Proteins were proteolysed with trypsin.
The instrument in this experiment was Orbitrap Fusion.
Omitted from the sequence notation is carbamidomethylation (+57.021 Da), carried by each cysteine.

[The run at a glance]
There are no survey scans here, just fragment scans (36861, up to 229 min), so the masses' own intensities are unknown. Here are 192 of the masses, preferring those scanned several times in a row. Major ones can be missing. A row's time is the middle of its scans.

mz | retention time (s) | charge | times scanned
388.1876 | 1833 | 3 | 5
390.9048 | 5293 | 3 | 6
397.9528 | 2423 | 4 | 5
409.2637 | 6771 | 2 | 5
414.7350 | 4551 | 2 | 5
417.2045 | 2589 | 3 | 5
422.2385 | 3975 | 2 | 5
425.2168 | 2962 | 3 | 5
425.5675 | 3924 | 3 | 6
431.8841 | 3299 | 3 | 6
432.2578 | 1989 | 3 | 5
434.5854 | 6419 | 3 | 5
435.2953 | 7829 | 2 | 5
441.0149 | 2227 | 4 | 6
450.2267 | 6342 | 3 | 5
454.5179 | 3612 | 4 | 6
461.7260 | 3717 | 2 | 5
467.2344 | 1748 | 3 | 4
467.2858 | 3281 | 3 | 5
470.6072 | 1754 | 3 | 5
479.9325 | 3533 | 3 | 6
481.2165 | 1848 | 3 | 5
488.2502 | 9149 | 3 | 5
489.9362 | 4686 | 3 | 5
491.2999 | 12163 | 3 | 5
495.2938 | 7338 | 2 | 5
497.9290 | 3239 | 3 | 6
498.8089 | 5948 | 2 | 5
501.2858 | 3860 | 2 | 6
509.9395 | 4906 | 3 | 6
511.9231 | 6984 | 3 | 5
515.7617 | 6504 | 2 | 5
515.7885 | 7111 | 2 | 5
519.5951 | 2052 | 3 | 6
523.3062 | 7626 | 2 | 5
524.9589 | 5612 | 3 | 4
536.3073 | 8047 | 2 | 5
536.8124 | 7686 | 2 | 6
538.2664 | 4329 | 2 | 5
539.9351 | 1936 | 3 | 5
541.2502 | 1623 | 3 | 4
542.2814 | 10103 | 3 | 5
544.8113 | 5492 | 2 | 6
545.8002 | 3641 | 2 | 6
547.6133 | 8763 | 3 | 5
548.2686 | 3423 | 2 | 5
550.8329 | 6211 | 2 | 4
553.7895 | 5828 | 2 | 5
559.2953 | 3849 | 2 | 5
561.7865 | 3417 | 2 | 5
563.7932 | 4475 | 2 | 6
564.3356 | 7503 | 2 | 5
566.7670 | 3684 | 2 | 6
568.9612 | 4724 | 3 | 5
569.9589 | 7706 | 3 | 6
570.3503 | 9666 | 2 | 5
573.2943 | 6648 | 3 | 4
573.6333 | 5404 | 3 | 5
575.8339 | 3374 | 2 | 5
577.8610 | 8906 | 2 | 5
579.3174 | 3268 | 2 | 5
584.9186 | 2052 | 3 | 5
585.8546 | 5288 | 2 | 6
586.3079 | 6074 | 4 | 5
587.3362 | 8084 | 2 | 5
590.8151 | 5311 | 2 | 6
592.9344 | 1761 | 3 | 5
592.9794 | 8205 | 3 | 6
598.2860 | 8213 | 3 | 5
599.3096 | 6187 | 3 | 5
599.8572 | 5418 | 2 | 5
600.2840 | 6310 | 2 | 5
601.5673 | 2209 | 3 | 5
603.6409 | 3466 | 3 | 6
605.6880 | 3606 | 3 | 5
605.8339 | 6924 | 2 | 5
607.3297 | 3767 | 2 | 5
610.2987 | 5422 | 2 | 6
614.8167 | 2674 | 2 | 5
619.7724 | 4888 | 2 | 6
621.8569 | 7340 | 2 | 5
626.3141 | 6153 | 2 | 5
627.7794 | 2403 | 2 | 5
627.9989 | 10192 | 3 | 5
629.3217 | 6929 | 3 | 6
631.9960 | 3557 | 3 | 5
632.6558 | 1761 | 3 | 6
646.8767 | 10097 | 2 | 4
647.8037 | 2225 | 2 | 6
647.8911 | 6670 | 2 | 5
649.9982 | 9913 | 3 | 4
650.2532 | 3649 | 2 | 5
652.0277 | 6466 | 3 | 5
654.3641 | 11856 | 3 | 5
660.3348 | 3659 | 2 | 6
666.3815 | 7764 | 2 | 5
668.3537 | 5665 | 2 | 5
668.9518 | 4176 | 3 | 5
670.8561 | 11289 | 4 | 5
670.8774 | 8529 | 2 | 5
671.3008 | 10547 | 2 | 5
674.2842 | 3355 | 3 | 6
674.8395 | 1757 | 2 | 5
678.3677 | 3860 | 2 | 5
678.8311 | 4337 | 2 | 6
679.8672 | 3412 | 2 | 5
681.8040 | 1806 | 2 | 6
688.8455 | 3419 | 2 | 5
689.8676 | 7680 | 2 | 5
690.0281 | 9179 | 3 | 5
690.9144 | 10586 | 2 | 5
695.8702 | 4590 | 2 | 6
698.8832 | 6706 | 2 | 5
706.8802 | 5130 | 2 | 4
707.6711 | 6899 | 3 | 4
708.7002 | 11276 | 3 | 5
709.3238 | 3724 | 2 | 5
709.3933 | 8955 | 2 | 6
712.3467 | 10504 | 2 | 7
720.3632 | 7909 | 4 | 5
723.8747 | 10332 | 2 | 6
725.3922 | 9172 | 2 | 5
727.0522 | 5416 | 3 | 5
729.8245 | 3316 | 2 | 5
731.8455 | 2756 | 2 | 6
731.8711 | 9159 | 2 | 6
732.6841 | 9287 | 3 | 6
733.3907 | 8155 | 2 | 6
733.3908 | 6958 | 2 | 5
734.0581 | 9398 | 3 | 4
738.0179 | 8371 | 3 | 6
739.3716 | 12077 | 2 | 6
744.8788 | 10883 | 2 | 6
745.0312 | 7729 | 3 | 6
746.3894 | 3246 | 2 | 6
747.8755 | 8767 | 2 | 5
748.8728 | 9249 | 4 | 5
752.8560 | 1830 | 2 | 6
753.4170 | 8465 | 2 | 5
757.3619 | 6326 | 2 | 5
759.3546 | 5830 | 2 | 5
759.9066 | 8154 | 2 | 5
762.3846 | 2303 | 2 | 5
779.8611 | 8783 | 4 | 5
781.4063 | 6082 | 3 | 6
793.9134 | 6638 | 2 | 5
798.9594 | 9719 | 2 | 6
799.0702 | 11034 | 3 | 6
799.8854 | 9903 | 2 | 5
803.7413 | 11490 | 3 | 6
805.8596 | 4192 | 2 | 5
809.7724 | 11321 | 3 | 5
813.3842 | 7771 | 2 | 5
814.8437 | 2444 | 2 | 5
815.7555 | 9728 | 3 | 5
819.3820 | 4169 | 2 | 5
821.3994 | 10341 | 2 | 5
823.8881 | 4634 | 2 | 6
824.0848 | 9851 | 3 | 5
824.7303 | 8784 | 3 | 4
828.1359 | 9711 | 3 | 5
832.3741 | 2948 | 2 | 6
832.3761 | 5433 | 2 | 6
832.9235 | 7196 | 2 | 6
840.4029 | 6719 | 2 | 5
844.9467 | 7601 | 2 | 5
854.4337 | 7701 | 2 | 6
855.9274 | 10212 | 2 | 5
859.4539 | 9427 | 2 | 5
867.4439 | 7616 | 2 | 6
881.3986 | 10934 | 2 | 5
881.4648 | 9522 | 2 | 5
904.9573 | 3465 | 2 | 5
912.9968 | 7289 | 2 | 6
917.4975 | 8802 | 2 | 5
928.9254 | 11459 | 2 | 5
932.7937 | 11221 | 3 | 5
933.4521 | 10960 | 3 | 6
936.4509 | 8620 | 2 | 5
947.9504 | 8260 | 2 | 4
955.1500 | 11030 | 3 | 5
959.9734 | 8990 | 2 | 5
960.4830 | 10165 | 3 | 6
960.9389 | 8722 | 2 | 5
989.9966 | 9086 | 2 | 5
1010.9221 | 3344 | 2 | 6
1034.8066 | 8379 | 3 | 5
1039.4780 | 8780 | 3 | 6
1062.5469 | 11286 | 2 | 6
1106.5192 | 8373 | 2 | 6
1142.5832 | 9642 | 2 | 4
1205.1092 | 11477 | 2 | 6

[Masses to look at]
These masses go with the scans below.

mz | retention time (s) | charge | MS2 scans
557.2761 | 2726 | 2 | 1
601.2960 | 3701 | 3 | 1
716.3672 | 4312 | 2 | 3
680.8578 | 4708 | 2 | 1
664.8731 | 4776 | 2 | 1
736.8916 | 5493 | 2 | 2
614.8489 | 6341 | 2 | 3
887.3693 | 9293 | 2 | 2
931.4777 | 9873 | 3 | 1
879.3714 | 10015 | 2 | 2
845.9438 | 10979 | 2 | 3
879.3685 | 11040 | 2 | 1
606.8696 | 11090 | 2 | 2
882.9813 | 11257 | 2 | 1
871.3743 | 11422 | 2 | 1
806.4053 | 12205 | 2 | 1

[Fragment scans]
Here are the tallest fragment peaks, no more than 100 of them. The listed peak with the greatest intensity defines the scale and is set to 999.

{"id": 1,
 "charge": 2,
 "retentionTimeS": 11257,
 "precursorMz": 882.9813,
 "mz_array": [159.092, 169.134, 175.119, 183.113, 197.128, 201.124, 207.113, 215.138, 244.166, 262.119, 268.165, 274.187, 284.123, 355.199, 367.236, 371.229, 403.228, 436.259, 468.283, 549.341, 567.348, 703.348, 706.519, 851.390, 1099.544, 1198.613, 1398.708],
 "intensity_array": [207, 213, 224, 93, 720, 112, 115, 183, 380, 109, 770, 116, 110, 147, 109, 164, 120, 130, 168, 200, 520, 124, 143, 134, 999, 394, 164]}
Best candidate: VPVASLVPDALSDWAPK, probability 0.90
Assignments:
* 159.092 = imm W
* 169.134 = a2
* 183.113 = internal SL-H2O
* 197.128 = b2
* 201.124 = internal SL
* 244.166 = y2
* 268.165 = internal PVA
* 284.123 = internal PDA
* 355.199 = internal PVAS
* 367.236 = b4
* 371.229 = internal VASL
* 436.259 = b5-H2O
* 468.283 = internal PVASL
* 549.341 = b6-H2O
* 567.348 = b6
* 703.348 = y6
* 1099.544 = y10
* 1198.613 = y11

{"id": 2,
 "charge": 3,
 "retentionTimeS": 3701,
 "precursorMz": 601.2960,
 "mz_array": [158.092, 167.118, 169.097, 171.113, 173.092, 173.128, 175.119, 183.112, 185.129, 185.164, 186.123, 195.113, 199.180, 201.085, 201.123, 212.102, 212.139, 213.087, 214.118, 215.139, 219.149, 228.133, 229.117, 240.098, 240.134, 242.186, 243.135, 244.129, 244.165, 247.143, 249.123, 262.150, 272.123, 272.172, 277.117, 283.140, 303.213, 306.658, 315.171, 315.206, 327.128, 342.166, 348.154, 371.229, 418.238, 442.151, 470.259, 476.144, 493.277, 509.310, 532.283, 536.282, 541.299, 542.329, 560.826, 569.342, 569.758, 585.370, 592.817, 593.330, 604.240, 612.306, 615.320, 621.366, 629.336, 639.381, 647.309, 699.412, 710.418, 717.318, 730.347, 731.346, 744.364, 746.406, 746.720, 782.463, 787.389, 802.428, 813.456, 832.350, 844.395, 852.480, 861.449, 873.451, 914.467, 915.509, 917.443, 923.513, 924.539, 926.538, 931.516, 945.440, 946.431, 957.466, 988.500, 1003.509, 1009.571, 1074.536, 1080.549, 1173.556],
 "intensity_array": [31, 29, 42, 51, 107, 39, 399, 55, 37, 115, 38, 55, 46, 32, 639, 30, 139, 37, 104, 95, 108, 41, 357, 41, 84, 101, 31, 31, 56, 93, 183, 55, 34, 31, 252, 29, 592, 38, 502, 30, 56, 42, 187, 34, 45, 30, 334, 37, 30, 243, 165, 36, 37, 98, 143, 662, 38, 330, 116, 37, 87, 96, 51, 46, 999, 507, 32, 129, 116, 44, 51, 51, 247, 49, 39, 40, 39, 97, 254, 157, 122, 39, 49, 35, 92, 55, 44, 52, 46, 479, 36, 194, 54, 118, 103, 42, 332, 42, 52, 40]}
Best candidate: DLIKEECGIDPNDKR, probability 0.99
Assignments:
* 158.092 = y1-NH3
* 175.119 = y1
* 201.123 = a2
* 229.117 = b2
* 303.213 = y2
* 306.658 = y5-NH3(2+)
* 315.171 = y5(2+)
* 327.128 = internal DPN
* 371.229 = internal IKE
* 418.238 = y3
* 476.144 = internal EECG
* 532.283 = y4
* 612.306 = y5-NH3
* 629.336 = y5
* 744.364 = y6
* 787.389 = y13(2+)
* 914.467 = y8
* 917.443 = a8
* 945.440 = b8
* 1173.556 = b10

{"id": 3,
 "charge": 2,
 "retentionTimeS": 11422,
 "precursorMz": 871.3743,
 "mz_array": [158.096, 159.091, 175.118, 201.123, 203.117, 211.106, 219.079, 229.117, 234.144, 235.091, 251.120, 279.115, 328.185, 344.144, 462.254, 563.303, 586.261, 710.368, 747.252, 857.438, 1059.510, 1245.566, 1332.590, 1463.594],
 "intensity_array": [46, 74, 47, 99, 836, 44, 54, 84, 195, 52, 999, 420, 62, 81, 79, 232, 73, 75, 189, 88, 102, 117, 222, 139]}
Best candidate: FMMSDASDFFTDLSK, probability 0.99
Assignments:
* 201.123 = internal LS
* 219.079 = internal MS
* 229.117 = internal DL
* 234.144 = y2
* 251.120 = a2
* 279.115 = b2
* 462.254 = y4
* 563.303 = y5
* 710.368 = y6
* 857.438 = y7
* 1245.566 = y11
* 1332.590 = y12

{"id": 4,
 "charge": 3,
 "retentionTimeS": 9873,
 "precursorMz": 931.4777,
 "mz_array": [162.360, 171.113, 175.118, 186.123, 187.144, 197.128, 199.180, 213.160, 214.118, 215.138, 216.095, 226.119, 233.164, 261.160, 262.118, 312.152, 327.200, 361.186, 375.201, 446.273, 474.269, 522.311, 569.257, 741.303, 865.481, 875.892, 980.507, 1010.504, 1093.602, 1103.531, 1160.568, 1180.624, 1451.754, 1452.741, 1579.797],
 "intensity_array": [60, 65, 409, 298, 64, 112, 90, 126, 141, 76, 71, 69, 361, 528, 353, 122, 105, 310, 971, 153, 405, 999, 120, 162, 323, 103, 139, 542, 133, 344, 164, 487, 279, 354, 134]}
Best candidate: IFNVIGEPVDEQGDVSLDETLPIHR, probability 0.99
Assignments:
* 171.113 = internal IG
* 175.118 = y1
* 186.123 = internal NV-CO
* 187.144 = internal TL-CO
* 197.128 = internal PV
* 213.160 = internal VI
* 214.118 = internal NV
* 215.138 = internal TL
* 233.164 = a2
* 261.160 = b2
* 262.118 = internal FN
* 312.152 = internal PVD
* 327.200 = internal NVI
* 361.186 = internal FNV
* 375.201 = b3
* 446.273 = a4
* 474.269 = b4
* 522.311 = y4
* 569.257 = internal PVDEQ
* 865.481 = y7
* 980.507 = y8
* 1010.504 = y18(2+)
* 1093.602 = y9
* 1103.531 = y20(2+)
* 1180.624 = y10
* 1451.754 = y13
* 1579.797 = y14

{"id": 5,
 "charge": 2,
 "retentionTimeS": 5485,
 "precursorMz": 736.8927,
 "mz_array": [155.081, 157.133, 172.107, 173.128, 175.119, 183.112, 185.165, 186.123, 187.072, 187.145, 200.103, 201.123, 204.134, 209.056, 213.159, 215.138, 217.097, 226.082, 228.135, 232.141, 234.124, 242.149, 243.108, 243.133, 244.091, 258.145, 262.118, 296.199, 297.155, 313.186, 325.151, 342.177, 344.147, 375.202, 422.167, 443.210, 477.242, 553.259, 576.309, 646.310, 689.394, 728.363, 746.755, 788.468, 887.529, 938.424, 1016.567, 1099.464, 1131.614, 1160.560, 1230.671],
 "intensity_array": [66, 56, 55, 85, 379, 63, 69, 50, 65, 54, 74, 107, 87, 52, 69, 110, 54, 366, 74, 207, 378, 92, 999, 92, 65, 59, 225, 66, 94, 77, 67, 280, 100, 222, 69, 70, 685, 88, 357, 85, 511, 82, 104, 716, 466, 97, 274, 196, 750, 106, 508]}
Best candidate: NQVDEVVLVGGSTR, probability 0.75; alternatively something unlisted, probability 0.25
Assignments:
* 175.119 = y1
* 185.165 = internal VL-CO
* 213.159 = internal VL
* 226.082 = b2-NH3
* 228.135 = internal QV
* 243.108 = b2
* 325.151 = b3-NH3
* 342.177 = b3
* 344.147 = internal VDE
* 443.210 = internal VDEV
* 477.242 = y5
* 576.309 = y6
* 689.394 = y7
* 788.468 = y8
* 887.529 = y9
* 1016.567 = y10
* 1230.671 = y12

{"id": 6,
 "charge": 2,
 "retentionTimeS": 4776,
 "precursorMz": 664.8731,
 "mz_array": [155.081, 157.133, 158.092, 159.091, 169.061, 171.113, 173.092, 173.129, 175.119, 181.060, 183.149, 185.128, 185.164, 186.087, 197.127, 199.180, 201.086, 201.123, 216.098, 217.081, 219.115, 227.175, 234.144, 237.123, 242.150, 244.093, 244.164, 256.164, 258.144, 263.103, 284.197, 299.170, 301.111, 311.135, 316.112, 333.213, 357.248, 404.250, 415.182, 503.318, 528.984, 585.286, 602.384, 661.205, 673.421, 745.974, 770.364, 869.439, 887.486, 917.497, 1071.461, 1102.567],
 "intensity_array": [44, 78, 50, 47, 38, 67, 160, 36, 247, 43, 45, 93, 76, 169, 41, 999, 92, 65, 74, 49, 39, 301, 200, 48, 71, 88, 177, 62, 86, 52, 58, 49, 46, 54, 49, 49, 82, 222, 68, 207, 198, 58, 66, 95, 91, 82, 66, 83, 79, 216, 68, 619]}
Best candidate: IIGQDEAVVAVSK, probability 0.99
Assignments:
* 158.092 = internal GQ-CO
* 171.113 = internal IG
* 173.092 = internal EA-CO
* 186.087 = internal GQ
* 199.180 = a2
* 201.086 = internal EA
* 216.098 = internal QD-CO
* 227.175 = b2
* 234.144 = y2
* 244.093 = internal QD
* 258.144 = internal AVS
* 284.197 = b3
* 299.170 = internal IGQ
* 301.111 = internal GQD
* 316.112 = internal DEA
* 333.213 = y3
* 404.250 = y4
* 415.182 = internal DEAV
* 503.318 = y5
* 602.384 = y6
* 673.421 = y7
* 917.497 = y9
* 1102.567 = y11

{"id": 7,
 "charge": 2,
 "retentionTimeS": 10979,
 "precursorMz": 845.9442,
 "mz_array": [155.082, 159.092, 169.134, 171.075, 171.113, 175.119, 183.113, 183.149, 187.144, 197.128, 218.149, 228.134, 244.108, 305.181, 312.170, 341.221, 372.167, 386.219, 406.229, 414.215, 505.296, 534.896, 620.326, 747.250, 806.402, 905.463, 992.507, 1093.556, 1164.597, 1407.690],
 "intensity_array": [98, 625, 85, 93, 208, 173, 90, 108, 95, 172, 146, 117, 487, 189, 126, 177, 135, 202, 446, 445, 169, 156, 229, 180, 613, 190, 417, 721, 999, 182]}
Best candidate: IGIGWATSVWDVTSAK, probability 0.99
Assignments:
* 159.092 = imm W
* 171.113 = b2
* 218.149 = y2
* 228.134 = internal GIG
* 244.108 = internal GW
* 305.181 = y3
* 341.221 = b4
* 406.229 = y4
* 414.215 = internal GIGW
* 505.296 = y5
* 620.326 = y6
* 806.402 = y7
* 905.463 = y8
* 992.507 = y9
* 1093.556 = y10
* 1164.597 = y11
* 1407.690 = y13

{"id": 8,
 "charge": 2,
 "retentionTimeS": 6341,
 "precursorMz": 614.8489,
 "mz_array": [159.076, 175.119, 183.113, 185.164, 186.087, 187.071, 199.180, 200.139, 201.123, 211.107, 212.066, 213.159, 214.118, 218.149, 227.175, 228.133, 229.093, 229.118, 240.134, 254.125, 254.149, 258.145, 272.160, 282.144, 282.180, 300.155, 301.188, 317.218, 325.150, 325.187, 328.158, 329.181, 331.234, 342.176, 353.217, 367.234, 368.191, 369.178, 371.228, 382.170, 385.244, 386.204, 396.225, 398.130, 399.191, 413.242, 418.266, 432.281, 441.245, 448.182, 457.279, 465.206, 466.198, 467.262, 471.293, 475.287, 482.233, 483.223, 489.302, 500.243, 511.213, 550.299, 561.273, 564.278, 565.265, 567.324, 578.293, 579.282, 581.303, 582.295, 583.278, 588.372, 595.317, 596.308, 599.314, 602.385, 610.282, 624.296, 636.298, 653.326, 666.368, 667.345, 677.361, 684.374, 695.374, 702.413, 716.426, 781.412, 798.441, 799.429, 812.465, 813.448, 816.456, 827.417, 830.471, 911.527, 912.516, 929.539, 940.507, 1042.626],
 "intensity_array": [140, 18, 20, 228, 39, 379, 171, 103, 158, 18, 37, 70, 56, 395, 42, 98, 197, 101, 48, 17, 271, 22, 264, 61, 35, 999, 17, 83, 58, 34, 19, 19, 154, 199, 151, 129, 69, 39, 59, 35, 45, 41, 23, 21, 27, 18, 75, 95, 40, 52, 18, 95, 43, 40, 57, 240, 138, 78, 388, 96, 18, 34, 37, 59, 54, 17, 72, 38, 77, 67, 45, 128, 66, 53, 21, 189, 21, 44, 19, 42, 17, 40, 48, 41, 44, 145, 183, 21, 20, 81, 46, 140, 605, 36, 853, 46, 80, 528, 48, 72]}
Best candidate: ADLVNNLGTIAK, probability 0.50; alternatively ADLINNLGTVAK, probability 0.25; alternatively ADLINNVGTIAK, probability 0.15
Assignments (best match):
* 159.076 = a2
* 185.164 = internal LV-CO
* 187.071 = b2
* 200.139 = y2-H2O
* 201.123 = y2-NH3
* 213.159 = internal LV
* 214.118 = internal VN
* 218.149 = y2
* 228.133 = internal NL
* 229.093 = internal NN
* 229.118 = internal DL
* 272.160 = a3
* 282.144 = b3-H2O
* 300.155 = b3
* 328.158 = internal VNN
* 331.234 = y3
* 342.176 = internal NNL
* 385.244 = internal LGTI
* 386.204 = internal NLGT
* 432.281 = y4
* 441.245 = internal LVNN
* 471.293 = y5-H2O
* 489.302 = y5
* 602.385 = y6
* 610.282 = b6-NH3
* 716.426 = y7
* 812.465 = y8-H2O
* 813.448 = y8-NH3
* 830.471 = y8
* 911.527 = y9-H2O
* 912.516 = y9-NH3
* 929.539 = y9
* 1042.626 = y10

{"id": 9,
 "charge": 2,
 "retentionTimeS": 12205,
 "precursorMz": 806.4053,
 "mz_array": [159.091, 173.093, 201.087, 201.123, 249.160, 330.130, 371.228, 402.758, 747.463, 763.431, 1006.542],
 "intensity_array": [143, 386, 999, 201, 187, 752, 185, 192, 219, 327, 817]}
Best candidate: AEEYLGWLFDQLK, probability 0.90
Assignments:
* 159.091 = imm W
* 173.093 = a2
* 201.087 = b2
* 330.130 = b3
* 371.228 = y3-NH3
* 763.431 = y6
* 1006.542 = y8

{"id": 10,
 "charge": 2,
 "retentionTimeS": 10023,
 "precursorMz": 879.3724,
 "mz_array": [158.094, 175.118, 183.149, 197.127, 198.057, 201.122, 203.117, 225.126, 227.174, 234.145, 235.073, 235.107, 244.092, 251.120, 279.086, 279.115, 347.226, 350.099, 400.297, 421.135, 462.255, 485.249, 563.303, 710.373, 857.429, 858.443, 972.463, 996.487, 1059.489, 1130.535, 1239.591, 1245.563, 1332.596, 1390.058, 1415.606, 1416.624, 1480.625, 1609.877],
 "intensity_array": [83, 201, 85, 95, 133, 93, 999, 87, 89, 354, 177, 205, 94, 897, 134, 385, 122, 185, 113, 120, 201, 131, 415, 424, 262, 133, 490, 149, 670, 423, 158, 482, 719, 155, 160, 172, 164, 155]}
Relative to scan 3, the neutral mass is about 16.00 Da heavier. Shared peaks include scan 3's b2, y2, y4, y5, y6, y7, y11 and y12.
Best candidate: FMM(+15.99)SDASDFFTDLSK, probability 0.99
Assignments:
* 201.122 = internal LS
* 234.145 = y2
* 235.073 = internal M(+15.99)S
* 251.120 = a2
* 279.115 = b2
* 347.226 = y3
* 350.099 = internal M(+15.99)SD
* 421.135 = internal M(+15.99)SDA
* 462.255 = y4
* 563.303 = y5
* 710.373 = y6
* 857.429 = y7
* 972.463 = y8
* 1059.489 = y9
* 1130.535 = y10
* 1245.563 = y11
* 1332.596 = y12

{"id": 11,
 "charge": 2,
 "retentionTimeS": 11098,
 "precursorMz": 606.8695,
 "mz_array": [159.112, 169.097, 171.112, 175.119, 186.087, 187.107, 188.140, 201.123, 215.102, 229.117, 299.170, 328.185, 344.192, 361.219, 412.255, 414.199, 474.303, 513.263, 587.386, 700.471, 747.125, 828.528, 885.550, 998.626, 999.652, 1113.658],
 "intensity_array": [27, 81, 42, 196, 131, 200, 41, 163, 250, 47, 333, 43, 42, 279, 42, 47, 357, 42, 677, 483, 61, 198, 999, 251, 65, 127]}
Best candidate: VDIGQVLISLR, probability 0.98
Assignments:
* 171.112 = internal IG
* 175.119 = y1
* 186.087 = internal GQ
* 187.107 = a2
* 201.123 = internal IS
* 215.102 = b2
* 229.117 = internal DI
* 299.170 = internal IGQ
* 328.185 = b3
* 414.199 = internal DIGQ
* 513.263 = b5
* 700.471 = y6
* 828.528 = y7
* 885.550 = y8
* 998.626 = y9
* 1113.658 = y10

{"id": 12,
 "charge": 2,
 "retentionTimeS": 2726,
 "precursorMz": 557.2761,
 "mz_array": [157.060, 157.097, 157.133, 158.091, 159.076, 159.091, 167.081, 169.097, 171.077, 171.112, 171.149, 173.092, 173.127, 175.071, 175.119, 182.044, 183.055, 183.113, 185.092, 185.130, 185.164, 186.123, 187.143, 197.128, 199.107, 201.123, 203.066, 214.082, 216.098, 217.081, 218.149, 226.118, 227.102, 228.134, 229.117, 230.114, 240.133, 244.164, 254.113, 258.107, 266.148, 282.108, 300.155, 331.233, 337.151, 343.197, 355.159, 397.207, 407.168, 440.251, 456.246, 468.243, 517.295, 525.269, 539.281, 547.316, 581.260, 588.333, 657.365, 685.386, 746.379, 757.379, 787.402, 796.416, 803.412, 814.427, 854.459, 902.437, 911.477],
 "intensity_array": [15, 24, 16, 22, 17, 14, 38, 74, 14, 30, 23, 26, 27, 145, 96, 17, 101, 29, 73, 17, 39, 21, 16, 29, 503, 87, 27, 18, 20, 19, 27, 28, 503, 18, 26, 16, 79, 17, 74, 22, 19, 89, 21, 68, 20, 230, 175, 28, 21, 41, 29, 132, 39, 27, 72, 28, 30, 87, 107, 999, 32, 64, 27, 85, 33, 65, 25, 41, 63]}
Best candidate: DSPEPAADLAK, probability 0.99
Assignments:
* 175.071 = a2
* 201.123 = y2-NH3
* 203.066 = b2
* 218.149 = y2
* 240.133 = internal PAA
* 258.107 = internal AAD
* 282.108 = b3-H2O
* 300.155 = internal ADL
* 331.233 = y3
* 343.197 = y7(2+)
* 355.159 = internal PAAD
* 456.246 = y9(2+)
* 468.243 = internal PAADL
* 517.295 = y5
* 539.281 = internal PAADLA
* 588.333 = y6
* 685.386 = y7
* 796.416 = y8-H2O
* 814.427 = y8
* 911.477 = y9

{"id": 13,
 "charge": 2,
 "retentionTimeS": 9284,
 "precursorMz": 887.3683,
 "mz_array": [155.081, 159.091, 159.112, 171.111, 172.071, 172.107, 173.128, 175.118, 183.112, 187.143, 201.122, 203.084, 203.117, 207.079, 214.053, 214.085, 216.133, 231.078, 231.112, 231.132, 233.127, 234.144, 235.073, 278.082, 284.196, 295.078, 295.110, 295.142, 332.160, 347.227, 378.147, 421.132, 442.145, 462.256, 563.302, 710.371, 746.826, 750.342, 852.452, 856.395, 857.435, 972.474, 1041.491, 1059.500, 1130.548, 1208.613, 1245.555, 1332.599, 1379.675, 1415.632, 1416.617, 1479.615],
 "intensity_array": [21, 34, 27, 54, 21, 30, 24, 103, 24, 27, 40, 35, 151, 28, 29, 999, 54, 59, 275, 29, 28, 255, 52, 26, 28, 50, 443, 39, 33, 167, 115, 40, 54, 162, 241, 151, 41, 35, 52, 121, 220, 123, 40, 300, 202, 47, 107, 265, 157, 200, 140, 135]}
Compared with scan 10, the neutral mass is about 15.99 Da heavier. Shared peaks include that scan's y5, y6, y7, y8, y9, y10, y11 and y12. Shifted by that mass: scan 10's b2 to 295.110.
Best candidate: FM(+15.99)M(+15.99)SDASDFFTDLSK, probability 0.99
Assignments:
* 173.128 = internal LS-CO
* 183.112 = internal LS-H2O
* 201.122 = internal LS
* 207.079 = internal M(+15.99)S-CO
* 216.133 = y2-H2O
* 231.112 = b2-CH4SO
* 234.144 = y2
* 235.073 = internal M(+15.99)S
* 295.078 = internal M(+15.99)M(+15.99)
* 295.110 = b2
* 295.142 = internal FF
* 347.227 = y3
* 378.147 = b3-CH4SO
* 442.145 = b3
* 462.256 = y4
* 563.302 = y5
* 710.371 = y6
* 857.435 = y7
* 972.474 = y8
* 1041.491 = y9-H2O
* 1059.500 = y9
* 1130.548 = y10
* 1245.555 = y11
* 1332.599 = y12
* 1415.632 = y13-CH4SO
* 1479.615 = y13

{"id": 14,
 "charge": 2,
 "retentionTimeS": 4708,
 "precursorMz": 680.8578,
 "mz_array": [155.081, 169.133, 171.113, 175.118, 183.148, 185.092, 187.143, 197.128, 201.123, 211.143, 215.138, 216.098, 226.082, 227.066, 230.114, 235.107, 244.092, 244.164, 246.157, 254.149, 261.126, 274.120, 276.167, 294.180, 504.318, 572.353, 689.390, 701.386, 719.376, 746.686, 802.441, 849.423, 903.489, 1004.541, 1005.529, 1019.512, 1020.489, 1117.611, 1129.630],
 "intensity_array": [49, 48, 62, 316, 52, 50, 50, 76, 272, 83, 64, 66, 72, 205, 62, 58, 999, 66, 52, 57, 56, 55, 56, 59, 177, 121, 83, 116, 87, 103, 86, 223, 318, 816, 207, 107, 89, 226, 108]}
Best candidate: DQITTTEVNIAR, probability 0.99
Assignments:
* 175.118 = y1
* 187.143 = internal IT-CO
* 197.128 = internal IT-H2O
* 215.138 = internal IT
* 216.098 = a2
* 226.082 = b2-H2O
* 227.066 = b2-NH3
* 244.092 = b2
* 246.157 = y2
* 572.353 = y5
* 701.386 = y6
* 802.441 = y7
* 903.489 = y8
* 1004.541 = y9
* 1117.611 = y10

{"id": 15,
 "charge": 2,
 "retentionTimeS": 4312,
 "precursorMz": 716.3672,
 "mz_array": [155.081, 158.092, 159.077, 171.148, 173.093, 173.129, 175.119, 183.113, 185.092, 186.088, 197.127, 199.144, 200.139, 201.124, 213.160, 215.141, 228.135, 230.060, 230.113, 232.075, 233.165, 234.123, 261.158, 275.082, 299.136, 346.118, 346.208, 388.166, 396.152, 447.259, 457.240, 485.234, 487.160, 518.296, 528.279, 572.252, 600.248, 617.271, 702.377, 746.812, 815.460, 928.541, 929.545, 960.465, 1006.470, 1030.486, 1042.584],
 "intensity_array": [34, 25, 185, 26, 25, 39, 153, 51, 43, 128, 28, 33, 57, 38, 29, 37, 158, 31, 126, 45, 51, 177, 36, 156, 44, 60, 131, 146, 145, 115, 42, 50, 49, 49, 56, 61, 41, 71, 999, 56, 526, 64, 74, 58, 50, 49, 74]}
Best candidate: AASCNIIPSATGAAK, probability 0.99
Assignments:
* 155.081 = internal AT-H2O
* 159.077 = internal AS
* 173.093 = internal AT
* 185.092 = internal PS
* 200.139 = y2-H2O
* 201.124 = y2-NH3
* 228.135 = internal NI
* 230.113 = b3
* 275.082 = internal CN
* 346.208 = y4
* 388.166 = internal CNI
* 447.259 = y5
* 485.234 = internal PSATGA
* 487.160 = b5-NH3
* 518.296 = y6
* 600.248 = b6-NH3
* 617.271 = b6
* 702.377 = y8
* 815.460 = y9
* 928.541 = y10
* 929.545 = y10+i
* 1042.584 = y11

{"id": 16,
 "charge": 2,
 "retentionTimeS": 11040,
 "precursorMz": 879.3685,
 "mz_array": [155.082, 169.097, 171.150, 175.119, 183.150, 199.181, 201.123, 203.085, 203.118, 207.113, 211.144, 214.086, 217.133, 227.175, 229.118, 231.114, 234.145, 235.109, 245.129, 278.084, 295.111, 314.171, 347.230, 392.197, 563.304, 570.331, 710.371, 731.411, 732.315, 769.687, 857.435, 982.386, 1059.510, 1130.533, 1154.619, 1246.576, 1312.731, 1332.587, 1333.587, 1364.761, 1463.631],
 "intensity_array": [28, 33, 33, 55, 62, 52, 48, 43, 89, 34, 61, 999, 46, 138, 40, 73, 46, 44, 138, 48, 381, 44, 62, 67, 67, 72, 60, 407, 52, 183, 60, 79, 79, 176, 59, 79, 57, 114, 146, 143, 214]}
The same precursor as scan 10, but 17 min later. A modification may sit on another residue here, which would move the fragments between the two sites. Shared peaks include scan 10's y2, y3, y5, y6, y7, y9, y10 and y12.
Best candidate: FM(+15.99)MSDASDFFTDLSK, probability 0.90
Assignments:
* 231.114 = b2-CH4SO
* 234.145 = y2
* 295.111 = b2
* 347.230 = y3
* 563.304 = y5
* 710.371 = y6
* 732.315 = y13(2+)
* 857.435 = y7
* 1059.510 = y9
* 1130.533 = y10
* 1332.587 = y12
* 1333.587 = y12+i
* 1463.631 = y13

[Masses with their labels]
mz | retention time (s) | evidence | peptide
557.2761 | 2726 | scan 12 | DSPEPAADLAK
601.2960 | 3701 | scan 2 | DLIKEECGIDPNDKR
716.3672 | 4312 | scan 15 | AASCNIIPSATGAAK
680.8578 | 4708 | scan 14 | DQITTTEVNIAR
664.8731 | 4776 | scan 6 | IIGQDEAVVAVSK
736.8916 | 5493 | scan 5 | NQVDEVVLVGGSTR (uncertain)
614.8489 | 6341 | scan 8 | ADLVNNLGTIAK (uncertain)
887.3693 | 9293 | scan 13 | FM(+15.99)M(+15.99)SDASDFFTDLSK
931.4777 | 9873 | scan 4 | IFNVIGEPVDEQGDVSLDETLPIHR
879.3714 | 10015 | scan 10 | FMM(+15.99)SDASDFFTDLSK
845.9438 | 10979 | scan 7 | IGIGWATSVWDVTSAK
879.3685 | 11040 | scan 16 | FM(+15.99)MSDASDFFTDLSK
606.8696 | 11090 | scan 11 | VDIGQVLISLR
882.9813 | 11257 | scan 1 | VPVASLVPDALSDWAPK
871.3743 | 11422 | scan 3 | FMMSDASDFFTDLSK
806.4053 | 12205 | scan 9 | AEEYLGWLFDQLK